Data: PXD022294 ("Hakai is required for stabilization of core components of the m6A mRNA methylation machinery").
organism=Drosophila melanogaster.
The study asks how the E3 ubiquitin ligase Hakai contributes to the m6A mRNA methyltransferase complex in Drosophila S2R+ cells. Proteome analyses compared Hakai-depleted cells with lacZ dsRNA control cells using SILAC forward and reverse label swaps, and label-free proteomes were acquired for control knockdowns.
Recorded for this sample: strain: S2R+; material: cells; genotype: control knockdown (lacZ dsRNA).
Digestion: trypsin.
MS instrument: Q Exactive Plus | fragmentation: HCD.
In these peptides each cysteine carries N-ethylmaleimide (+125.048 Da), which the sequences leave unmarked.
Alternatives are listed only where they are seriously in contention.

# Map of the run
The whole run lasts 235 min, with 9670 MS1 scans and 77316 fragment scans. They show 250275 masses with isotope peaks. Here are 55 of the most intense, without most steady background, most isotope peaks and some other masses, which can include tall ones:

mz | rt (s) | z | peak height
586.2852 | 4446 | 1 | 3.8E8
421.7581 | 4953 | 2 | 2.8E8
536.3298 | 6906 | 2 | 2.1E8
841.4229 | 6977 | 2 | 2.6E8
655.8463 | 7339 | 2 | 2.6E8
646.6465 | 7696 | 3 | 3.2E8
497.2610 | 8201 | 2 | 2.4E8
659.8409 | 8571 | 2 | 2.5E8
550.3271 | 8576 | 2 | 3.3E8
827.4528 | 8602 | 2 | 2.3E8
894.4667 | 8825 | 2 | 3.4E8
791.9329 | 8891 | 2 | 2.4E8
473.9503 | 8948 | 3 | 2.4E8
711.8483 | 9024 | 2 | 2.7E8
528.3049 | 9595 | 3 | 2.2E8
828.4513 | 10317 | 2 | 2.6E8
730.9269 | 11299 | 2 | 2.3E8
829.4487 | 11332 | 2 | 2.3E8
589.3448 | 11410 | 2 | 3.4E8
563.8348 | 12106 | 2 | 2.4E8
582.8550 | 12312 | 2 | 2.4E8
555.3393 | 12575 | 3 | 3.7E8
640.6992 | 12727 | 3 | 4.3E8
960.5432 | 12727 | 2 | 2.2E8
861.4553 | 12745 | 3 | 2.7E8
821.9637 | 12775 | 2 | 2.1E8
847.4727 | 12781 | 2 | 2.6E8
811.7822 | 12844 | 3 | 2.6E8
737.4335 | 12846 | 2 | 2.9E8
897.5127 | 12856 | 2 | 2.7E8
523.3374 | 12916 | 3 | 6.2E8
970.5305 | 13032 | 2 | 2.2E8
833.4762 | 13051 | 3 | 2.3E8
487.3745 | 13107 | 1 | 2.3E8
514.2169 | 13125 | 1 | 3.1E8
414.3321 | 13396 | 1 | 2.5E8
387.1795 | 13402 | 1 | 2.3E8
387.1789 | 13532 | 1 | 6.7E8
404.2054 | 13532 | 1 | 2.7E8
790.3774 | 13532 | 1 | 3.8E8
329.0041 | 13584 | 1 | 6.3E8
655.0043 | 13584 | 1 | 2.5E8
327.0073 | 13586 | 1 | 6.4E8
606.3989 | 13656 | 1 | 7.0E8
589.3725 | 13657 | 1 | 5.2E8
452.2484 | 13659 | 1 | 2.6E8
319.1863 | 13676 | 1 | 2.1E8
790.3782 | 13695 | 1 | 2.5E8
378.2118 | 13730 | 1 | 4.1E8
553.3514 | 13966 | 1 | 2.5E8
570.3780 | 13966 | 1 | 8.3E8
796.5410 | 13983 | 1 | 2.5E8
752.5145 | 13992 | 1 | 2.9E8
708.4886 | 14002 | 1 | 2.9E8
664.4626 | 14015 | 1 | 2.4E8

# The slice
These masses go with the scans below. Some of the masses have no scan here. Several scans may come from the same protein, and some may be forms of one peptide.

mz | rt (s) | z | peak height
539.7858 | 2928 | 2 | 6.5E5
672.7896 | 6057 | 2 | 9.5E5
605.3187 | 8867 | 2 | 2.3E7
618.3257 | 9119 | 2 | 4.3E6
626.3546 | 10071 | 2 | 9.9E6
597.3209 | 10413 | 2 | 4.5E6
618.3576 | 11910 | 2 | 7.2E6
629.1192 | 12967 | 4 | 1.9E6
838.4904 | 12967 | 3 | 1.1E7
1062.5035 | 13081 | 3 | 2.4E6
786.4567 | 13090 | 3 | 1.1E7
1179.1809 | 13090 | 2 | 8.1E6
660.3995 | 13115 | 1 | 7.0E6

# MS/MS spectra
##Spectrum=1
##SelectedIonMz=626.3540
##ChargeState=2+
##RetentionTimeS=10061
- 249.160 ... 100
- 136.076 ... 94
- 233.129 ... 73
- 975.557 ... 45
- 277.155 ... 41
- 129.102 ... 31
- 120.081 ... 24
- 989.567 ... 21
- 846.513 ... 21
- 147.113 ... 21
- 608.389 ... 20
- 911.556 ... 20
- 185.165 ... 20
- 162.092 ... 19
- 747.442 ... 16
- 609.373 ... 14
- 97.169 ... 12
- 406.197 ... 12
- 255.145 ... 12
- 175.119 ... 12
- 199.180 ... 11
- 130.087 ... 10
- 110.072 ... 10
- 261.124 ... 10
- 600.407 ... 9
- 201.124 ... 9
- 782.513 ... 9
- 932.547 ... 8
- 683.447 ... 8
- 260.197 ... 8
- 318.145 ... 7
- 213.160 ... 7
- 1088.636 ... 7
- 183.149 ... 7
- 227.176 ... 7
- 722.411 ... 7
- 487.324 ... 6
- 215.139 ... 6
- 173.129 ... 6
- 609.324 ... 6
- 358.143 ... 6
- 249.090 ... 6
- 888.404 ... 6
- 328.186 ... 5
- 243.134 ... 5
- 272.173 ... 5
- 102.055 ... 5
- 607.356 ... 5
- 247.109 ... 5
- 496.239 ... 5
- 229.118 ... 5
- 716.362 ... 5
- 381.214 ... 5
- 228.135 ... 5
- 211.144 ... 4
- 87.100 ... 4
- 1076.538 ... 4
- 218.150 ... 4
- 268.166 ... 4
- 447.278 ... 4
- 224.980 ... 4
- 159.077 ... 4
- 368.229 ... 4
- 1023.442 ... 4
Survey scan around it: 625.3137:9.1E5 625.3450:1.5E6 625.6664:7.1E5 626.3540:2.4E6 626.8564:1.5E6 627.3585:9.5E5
Candidates:
* YLEVM[Oxidation]LNIIK (prob. 0.99)
Labelled peaks:
ion	m/z
immonium E	102.055
y1-18	129.102
y1-17	130.087
immonium Y	136.076
y1	147.113
internal II-28	199.180
internal EV-28	201.124
internal LE-28	215.139
internal II	227.176
internal LN	228.135
internal EV	229.118
internal LE	243.134
internal VM[Oxidation]	247.109
a2	249.160
y2	260.197
b2	277.155
b3	406.197
y4	487.324
y5	600.407
y6-64	683.447
y6	747.442
y7-64	782.513
y7	846.513
y8-64	911.556
y8	975.557
y9	1088.636

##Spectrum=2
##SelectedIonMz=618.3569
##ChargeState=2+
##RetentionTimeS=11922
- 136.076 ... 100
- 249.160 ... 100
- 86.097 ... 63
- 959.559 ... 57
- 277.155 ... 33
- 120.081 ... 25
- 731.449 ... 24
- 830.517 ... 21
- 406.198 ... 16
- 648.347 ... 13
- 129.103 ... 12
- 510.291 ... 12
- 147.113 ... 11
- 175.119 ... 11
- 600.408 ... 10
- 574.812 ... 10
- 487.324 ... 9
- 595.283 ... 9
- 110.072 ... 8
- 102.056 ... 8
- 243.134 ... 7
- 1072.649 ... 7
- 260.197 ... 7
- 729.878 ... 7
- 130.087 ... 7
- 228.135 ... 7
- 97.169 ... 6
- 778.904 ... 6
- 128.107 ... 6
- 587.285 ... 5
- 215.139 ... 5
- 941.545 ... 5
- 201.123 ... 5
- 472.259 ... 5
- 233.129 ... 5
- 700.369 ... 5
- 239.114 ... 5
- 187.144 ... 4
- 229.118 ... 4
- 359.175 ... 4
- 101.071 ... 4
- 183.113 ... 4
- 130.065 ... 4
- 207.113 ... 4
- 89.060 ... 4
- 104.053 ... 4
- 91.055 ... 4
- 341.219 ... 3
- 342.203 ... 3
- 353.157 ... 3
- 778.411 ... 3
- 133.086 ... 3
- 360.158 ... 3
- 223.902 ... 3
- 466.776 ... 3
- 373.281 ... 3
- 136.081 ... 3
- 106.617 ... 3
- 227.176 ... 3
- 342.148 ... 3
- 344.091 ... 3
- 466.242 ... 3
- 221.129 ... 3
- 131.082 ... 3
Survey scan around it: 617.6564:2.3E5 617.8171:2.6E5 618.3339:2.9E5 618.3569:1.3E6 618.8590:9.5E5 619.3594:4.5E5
Against scan 1, this peptide measures about 15.99 Da lighter. The peaks in common include scan 1's b2, b3, y1, y2, y4 and y5. Moved by the same mass: scan 1's y6 to 731.449, y7 to 830.517, y8 to 959.559, y9 to 1072.649.
Candidates:
* YLEVMLNIIK (prob. 0.99)
Labelled peaks:
ion	m/z
immonium L/I	86.097
immonium E	102.056
immonium M	104.053
y1-18	129.103
y1-17	130.087
immonium Y	136.076
y1	147.113
internal EV-28	201.123
internal LE-28	215.139
internal II	227.176
internal LN	228.135
internal EV	229.118
internal LE	243.134
a2	249.160
y2	260.197
b2	277.155
internal LNI	341.219
internal EVM-18	342.148
internal LEV	342.203
internal MLN	359.175
internal EVM	360.158
y3	373.281
b3	406.198
internal MLNI	472.259
y4	487.324
y5	600.408
y6	731.449
y7	830.517
y8-18	941.545
y8	959.559
y9	1072.649

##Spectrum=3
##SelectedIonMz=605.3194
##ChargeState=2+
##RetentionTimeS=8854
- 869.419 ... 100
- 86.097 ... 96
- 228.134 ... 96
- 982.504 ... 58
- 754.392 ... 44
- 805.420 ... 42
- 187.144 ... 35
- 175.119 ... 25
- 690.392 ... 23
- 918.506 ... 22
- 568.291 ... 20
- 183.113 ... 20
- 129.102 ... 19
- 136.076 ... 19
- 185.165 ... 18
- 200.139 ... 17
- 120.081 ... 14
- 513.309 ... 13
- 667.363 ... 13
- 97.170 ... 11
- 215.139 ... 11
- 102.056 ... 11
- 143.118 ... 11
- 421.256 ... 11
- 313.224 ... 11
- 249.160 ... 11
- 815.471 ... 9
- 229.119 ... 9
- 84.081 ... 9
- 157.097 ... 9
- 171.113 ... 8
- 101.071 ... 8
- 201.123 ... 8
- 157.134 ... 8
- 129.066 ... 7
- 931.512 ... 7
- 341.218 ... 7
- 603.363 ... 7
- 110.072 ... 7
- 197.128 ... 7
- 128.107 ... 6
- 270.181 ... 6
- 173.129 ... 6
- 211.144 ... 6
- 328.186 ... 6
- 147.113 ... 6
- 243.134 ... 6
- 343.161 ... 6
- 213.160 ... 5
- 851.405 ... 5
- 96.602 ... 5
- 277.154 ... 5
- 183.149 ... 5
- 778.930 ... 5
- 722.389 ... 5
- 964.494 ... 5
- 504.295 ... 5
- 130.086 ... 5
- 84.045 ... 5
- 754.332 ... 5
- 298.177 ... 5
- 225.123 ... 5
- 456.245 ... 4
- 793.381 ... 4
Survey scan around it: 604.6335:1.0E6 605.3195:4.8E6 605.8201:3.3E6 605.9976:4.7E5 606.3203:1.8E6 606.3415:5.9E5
Candidates:
* AGVLDSVM[Oxidation]FVR (prob. 0.99)
Labelled peaks:
ion	m/z
immonium L/I	86.097
a2	101.071
immonium F	120.081
b2	129.066
internal GV-28	129.102
internal GV	157.097
y1	175.119
internal VL-28	185.165
a3	200.139
internal LD-28	201.123
internal VL	213.160
b3	228.134
internal LD	229.119
internal GVL	270.181
a4	313.224
internal VLD	328.186
b4	341.218
y3	421.256
b5	456.245
y4-64	504.295
y4	568.291
y5-64	603.363
y5	667.363
y6-64	690.392
y6	754.392
y7-64	805.420
y7-18	851.405
y7	869.419
y8-64	918.506
y8-18	964.494
y8	982.504

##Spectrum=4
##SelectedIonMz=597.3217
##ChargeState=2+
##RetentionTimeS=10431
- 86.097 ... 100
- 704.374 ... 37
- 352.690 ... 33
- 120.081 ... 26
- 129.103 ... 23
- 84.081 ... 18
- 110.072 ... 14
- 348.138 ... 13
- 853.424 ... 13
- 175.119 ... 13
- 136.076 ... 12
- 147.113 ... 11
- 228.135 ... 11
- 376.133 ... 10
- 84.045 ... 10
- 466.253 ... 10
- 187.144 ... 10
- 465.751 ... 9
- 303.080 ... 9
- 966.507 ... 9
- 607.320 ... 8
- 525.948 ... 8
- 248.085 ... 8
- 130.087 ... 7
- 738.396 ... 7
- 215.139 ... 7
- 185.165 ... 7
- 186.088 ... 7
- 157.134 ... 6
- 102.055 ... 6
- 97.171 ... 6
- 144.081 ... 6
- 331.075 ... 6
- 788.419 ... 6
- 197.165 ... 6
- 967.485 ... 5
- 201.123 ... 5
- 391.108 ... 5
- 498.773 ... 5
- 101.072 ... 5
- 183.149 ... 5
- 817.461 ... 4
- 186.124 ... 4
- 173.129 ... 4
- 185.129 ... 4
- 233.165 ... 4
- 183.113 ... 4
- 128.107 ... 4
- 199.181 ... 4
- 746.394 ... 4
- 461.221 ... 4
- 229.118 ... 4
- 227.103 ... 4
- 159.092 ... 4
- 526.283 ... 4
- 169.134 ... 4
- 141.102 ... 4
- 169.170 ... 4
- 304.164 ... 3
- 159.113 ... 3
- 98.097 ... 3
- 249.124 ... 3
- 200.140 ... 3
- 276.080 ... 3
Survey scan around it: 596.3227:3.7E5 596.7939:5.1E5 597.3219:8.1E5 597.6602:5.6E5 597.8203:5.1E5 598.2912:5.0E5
Against scan 3, this peptide measures about 16.00 Da lighter. Shared peaks include scan 3's b3 and y1. Moved by the same mass: that scan's y6 to 738.396, y7 to 853.424, y8 to 966.507.
Candidates:
* AGVLDSVMFVR (prob. 0.90)
Labelled peaks:
ion	m/z
immonium L/I	86.097
a2	101.072
immonium F	120.081
y1	175.119
a3	200.140
b3	228.135
y6	738.396
y7	853.424
y8	966.507

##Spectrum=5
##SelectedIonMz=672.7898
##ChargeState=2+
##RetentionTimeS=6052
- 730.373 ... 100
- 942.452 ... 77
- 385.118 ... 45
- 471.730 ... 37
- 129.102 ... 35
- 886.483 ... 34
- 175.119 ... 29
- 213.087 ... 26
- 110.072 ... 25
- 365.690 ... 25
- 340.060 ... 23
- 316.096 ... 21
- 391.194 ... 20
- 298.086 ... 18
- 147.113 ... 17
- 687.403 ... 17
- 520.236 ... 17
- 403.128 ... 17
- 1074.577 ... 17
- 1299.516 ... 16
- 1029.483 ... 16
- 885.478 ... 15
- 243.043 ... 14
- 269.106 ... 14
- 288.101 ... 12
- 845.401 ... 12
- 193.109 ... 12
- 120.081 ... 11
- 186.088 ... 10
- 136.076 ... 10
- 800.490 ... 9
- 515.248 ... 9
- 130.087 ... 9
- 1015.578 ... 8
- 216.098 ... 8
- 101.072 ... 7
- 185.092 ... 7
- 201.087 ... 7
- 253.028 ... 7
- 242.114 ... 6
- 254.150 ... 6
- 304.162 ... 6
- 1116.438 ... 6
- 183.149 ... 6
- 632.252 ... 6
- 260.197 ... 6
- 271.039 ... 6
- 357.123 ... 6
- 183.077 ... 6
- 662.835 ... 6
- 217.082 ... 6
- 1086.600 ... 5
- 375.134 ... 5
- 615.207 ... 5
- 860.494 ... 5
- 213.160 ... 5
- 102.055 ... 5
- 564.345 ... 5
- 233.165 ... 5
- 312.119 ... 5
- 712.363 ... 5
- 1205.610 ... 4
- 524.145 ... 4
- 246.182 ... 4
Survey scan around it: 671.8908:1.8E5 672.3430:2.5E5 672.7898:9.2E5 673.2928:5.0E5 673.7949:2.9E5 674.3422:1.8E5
Candidates:
* CSSPDPIESER (prob. 0.99)
Labelled peaks:
ion	m/z
immonium E	102.055
y1	175.119
internal SP	185.092
internal PD	213.087
internal ES	217.082
a2	288.101
b2-18	298.086
y2	304.162
b2	316.096
y6(2+)	365.690
a3	375.134
b3-18	385.118
y3	391.194
b3	403.128
y8(2+)	471.730
y9(2+)	515.248
y4	520.236
b5	615.207
y6-18	712.363
y6	730.373
y7	845.401
y8	942.452
y9	1029.483

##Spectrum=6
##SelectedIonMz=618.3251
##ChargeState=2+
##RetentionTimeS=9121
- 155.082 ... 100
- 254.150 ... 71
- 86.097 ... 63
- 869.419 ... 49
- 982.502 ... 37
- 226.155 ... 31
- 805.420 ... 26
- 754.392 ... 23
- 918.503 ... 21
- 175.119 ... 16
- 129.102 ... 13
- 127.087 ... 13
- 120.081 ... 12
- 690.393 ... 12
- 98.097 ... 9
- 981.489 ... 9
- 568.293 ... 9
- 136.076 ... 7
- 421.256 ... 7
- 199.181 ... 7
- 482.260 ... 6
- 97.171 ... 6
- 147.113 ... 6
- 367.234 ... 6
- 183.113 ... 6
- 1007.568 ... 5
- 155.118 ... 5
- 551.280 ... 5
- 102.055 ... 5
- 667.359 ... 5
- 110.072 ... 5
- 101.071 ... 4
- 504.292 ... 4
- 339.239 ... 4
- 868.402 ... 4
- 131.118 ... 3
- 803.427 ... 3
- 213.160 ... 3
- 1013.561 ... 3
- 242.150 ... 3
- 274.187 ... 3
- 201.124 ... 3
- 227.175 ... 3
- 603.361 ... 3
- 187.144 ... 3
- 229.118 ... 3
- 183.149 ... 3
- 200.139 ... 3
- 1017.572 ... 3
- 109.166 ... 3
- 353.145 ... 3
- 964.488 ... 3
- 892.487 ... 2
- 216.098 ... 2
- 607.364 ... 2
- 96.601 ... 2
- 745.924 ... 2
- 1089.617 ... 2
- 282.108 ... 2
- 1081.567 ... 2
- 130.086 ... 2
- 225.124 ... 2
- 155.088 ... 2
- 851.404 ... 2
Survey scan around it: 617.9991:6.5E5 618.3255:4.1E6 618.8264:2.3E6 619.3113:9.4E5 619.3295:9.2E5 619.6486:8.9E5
Against scan 3, the neutral mass is about 26.01 Da heavier. Shared peaks include that scan's y1, y3, y4, y5, y6, y7 and y8. Shifted by that mass: scan 3's b2 to 155.082, b3 to 254.150, b4 to 367.234, b5 to 482.260.
Candidates:
* [Delta:H(2)C(2)]-AGVLDSVM[Oxidation]FVR (prob. 0.85)
* other (prob. 0.15)
Labelled peaks:
ion	m/z
immonium L/I	86.097
immonium F	120.081
a2	127.087
b2	155.082
y1	175.119
internal LD-28	201.124
internal VL	213.160
a3	226.155
internal LD	229.118
b3	254.150
y2	274.187
a4	339.239
b4	367.234
y3	421.256
b5	482.260
y4-64	504.292
b6-18	551.280
y4	568.293
y5-64	603.361
y5	667.359
y6-64	690.393
y6	754.392
y7-64	805.420
y7-18	851.404
y7	869.419
y8-64	918.503
y8-18	964.488
y8	982.502
y9-64	1017.572
y9	1081.567

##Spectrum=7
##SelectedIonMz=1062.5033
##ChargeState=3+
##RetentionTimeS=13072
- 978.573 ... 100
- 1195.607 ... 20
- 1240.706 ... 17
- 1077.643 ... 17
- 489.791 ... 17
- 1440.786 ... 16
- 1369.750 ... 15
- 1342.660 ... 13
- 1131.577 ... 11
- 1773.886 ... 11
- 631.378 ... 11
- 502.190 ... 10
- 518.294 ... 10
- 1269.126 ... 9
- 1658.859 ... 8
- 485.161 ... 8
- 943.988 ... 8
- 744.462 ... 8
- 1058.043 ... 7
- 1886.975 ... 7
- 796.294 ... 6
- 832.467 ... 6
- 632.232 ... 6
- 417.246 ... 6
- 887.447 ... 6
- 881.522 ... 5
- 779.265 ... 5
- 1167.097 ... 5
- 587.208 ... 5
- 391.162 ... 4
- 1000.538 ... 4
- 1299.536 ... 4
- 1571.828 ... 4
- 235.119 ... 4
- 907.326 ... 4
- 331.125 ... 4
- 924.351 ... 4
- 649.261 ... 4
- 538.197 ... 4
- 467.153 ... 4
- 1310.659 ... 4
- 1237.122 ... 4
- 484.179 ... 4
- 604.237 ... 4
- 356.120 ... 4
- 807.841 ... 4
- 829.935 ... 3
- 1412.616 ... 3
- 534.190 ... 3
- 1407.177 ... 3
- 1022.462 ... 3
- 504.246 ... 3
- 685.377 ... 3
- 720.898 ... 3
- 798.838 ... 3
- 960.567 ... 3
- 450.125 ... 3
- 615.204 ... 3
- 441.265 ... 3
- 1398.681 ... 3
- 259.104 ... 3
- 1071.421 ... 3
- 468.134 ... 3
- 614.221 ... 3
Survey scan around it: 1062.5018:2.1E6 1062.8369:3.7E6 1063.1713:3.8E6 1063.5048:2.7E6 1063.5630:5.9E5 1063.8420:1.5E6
Candidates:
* GNSNEFM[Oxidation]GAFDIIDSMAEYVPHLLTGNVK (prob. 0.99)
Labelled peaks:
ion	m/z
internal PH	235.119
b3	259.104
internal SNE	331.125
b4-17	356.120
internal NEF	391.162
y4	417.246
y8(2+)	441.265
b5-18	484.179
b5-17	485.161
y9(2+)	489.791
b5	502.190
y5	518.294
internal NEFM[Oxidation]	538.197
y6	631.378
b6-17	632.232
b6	649.261
y12(2+)	685.377
y13(2+)	720.898
y7	744.462
b7-17	779.265
b7	796.294
y15(2+)	829.935
y8	881.522
y16(2+)	887.447
b9-17	907.326
b9	924.351
y17(2+)	943.988
y9-18	960.567
y9	978.573
y18(2+)	1000.538
y19(2+)	1058.043
b10	1071.421
y10	1077.643
y20(2+)	1131.577
y21(2+)	1167.097
y22(2+)	1195.607
y23-64(2+)	1237.122
y11	1240.706
y23(2+)	1269.126
b12	1299.536
y24-64(2+)	1310.659
y24(2+)	1342.660
y12	1369.750
y25-17(2+)	1398.681
y25(2+)	1407.177
b13	1412.616
y13	1440.786
y14	1571.828
y15	1658.859
y16	1773.886
y17	1886.975

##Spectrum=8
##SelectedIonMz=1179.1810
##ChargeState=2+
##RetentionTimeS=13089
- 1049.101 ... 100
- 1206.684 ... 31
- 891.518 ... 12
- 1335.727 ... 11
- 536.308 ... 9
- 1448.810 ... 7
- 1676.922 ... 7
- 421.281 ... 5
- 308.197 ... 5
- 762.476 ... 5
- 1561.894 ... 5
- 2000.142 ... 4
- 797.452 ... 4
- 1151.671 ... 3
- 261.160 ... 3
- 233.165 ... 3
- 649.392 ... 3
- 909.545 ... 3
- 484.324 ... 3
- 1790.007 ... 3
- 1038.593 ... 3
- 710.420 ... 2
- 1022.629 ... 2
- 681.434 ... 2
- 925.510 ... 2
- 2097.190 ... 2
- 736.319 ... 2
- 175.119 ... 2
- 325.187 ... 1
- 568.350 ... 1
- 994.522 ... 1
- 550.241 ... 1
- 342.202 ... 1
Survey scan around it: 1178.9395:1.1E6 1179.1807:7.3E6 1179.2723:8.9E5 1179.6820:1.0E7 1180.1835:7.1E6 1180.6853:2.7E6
Candidates:
* FIPPLLDLLEPALQSPEPVLR (prob. 0.99)
Labelled peaks:
ion	m/z
y1	175.119
a2	233.165
b2	261.160
internal IPP	308.197
internal LLD	342.202
internal IPPL	421.281
y4	484.324
internal PPLLD	536.308
b5	568.350
internal PPLLDL	649.392
b6	681.434
y6	710.420
y7	797.452
b8	909.545
y8	925.510
b9	1022.629
y9	1038.593
y19(2+)	1049.101
b10	1151.671
y11	1206.684
y12	1335.727
y13	1448.810
y14	1561.894
y15	1676.922
y16	1790.007
y18	2000.142
y19	2097.190

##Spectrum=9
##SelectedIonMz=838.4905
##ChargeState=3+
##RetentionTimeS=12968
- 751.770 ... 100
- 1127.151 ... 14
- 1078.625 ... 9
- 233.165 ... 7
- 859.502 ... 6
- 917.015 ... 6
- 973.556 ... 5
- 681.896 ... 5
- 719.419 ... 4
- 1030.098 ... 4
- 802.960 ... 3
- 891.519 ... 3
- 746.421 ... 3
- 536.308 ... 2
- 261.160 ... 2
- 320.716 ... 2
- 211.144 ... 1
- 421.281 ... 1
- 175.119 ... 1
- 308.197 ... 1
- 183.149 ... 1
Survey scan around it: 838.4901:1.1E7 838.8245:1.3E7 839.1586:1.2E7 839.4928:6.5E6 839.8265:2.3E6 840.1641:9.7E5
Against scan 8, the neutral mass is about 156.10 Da heavier. Shared peaks include that scan's b2 and y1. Moved by the same mass, divided by the ion's charge: that scan's y19(2+) to 1127.151 (y20(2+) here).
Candidates:
* FIPPLLDLLEPALQSPEPVLRR (prob. 0.99)
Labelled peaks:
ion	m/z
y1	175.119
a2	233.165
b2	261.160
internal IPP	308.197
y5(2+)	320.716
internal IPPL	421.281
internal PPLLD	536.308
y12(2+)	681.896
y19(3+)	719.419
y13(2+)	746.421
y20(3+)	751.770
y14(2+)	802.960
y15(2+)	859.502
y16(2+)	917.015
y17(2+)	973.556
y18(2+)	1030.098
y19(2+)	1078.625
y20(2+)	1127.151

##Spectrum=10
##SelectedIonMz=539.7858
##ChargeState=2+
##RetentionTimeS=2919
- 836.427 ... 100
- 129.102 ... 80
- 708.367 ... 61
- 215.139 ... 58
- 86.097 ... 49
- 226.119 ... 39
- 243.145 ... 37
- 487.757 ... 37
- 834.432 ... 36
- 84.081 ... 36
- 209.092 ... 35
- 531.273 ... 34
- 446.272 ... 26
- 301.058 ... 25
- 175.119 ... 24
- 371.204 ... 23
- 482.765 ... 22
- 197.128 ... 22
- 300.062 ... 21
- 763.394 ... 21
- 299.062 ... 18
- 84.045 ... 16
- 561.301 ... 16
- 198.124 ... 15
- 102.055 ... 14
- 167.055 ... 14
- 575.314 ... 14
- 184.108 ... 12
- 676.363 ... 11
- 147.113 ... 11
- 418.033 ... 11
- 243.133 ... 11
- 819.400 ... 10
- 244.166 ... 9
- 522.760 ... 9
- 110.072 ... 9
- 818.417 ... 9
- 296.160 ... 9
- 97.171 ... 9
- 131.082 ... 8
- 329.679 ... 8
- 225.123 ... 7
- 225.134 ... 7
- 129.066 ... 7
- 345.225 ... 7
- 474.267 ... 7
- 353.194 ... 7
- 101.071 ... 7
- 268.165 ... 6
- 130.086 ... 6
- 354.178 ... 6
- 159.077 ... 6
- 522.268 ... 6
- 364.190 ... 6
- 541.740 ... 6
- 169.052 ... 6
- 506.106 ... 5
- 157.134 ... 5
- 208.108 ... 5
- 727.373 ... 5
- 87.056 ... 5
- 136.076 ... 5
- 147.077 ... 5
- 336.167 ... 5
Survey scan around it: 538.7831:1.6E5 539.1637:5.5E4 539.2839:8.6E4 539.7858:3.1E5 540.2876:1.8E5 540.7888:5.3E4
Candidates:
* NKQFDASIR (prob. 0.99)
Labelled peaks:
ion	m/z
immonium Q-17	84.045
immonium K-17	84.081
immonium L/I	86.097
a1	87.056
immonium Q	101.071
internal AS-28	131.082
internal AS	159.077
y1	175.119
b2-18	225.134
b2-17	226.119
b2	243.145
b3-18	353.194
b3-17	354.178
b3	371.204
y4	446.272
y8(2+)	482.765
parent-17(2+)	531.273
y5	561.301
y6	708.367
y7-18	818.417
y7-17	819.400
y7	836.427

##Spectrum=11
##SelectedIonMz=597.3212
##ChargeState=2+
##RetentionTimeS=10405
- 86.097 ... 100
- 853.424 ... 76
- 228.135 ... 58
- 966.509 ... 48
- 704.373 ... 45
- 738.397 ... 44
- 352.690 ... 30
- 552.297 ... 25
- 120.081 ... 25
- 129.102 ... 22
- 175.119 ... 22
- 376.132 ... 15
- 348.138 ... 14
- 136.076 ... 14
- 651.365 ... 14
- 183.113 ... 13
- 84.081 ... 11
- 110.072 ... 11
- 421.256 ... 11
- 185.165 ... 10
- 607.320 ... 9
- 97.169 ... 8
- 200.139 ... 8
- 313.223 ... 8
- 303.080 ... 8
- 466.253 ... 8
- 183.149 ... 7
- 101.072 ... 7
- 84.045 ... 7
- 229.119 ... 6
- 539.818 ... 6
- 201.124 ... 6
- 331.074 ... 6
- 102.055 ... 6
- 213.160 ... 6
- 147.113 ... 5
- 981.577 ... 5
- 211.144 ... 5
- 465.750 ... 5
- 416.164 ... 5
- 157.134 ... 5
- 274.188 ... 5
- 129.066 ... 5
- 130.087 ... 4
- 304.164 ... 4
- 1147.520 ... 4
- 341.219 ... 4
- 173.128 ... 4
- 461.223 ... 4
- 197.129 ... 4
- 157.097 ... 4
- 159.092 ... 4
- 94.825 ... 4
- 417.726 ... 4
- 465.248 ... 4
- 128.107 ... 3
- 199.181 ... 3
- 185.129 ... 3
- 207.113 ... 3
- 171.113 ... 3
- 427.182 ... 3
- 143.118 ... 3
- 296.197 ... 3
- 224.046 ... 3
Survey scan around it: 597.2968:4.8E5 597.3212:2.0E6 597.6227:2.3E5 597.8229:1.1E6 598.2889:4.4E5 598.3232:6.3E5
Same precursor as scan 4 and at about the same time. Recurring here: that scan's b3, y1, y6, y7 and y8.
Candidates:
* AGVLDSVMFVR (prob. 0.99)
Labelled peaks:
ion	m/z
immonium L/I	86.097
a2	101.072
immonium F	120.081
b2	129.066
internal GV-28	129.102
internal GV	157.097
y1	175.119
internal VL-28	185.165
a3	200.139
internal LD-28	201.124
internal VL	213.160
b3	228.135
internal LD	229.119
y2	274.188
a4	313.223
b4	341.219
y3	421.256
y4	552.297
y5	651.365
y6	738.397
y7	853.424
y8	966.509

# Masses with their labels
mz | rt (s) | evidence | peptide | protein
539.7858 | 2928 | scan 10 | NKQFDASIR | FI03275p (B5RIL6)
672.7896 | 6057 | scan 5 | CSSPDPIESER | FI03275p (B5RIL6)
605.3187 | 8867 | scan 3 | AGVLDSVM[Oxidation]FVR | FI03275p (B5RIL6)
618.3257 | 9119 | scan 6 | [Delta:H(2)C(2)]-AGVLDSVM[Oxidation]FVR | FI03275p (B5RIL6)
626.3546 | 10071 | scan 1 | YLEVM[Oxidation]LNIIK | FI03275p (B5RIL6)
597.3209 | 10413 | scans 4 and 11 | AGVLDSVMFVR | FI03275p (B5RIL6)
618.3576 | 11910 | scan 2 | YLEVMLNIIK | FI03275p (B5RIL6)
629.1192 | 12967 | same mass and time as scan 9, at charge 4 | FIPPLLDLLEPALQSPEPVLRR | FI03275p (B5RIL6)
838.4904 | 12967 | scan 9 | FIPPLLDLLEPALQSPEPVLRR | FI03275p (B5RIL6)
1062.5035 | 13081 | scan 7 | GNSNEFM[Oxidation]GAFDIIDSMAEYVPHLLTGNVK | FI03275p (B5RIL6)
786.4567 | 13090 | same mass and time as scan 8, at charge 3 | FIPPLLDLLEPALQSPEPVLR | FI03275p (B5RIL6)
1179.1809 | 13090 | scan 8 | FIPPLLDLLEPALQSPEPVLR | FI03275p (B5RIL6)
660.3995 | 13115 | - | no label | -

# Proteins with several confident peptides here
- Scans 1, 2, 3, 4, 5, 6, 7, 8, 9, 10 and 11: 7 peptides of FI03275p (CG32164-RA, B5RIL6). These scans cover residues 172-182, 269-297, 309-317, 392-413 and 434-454 of its 1120 residues.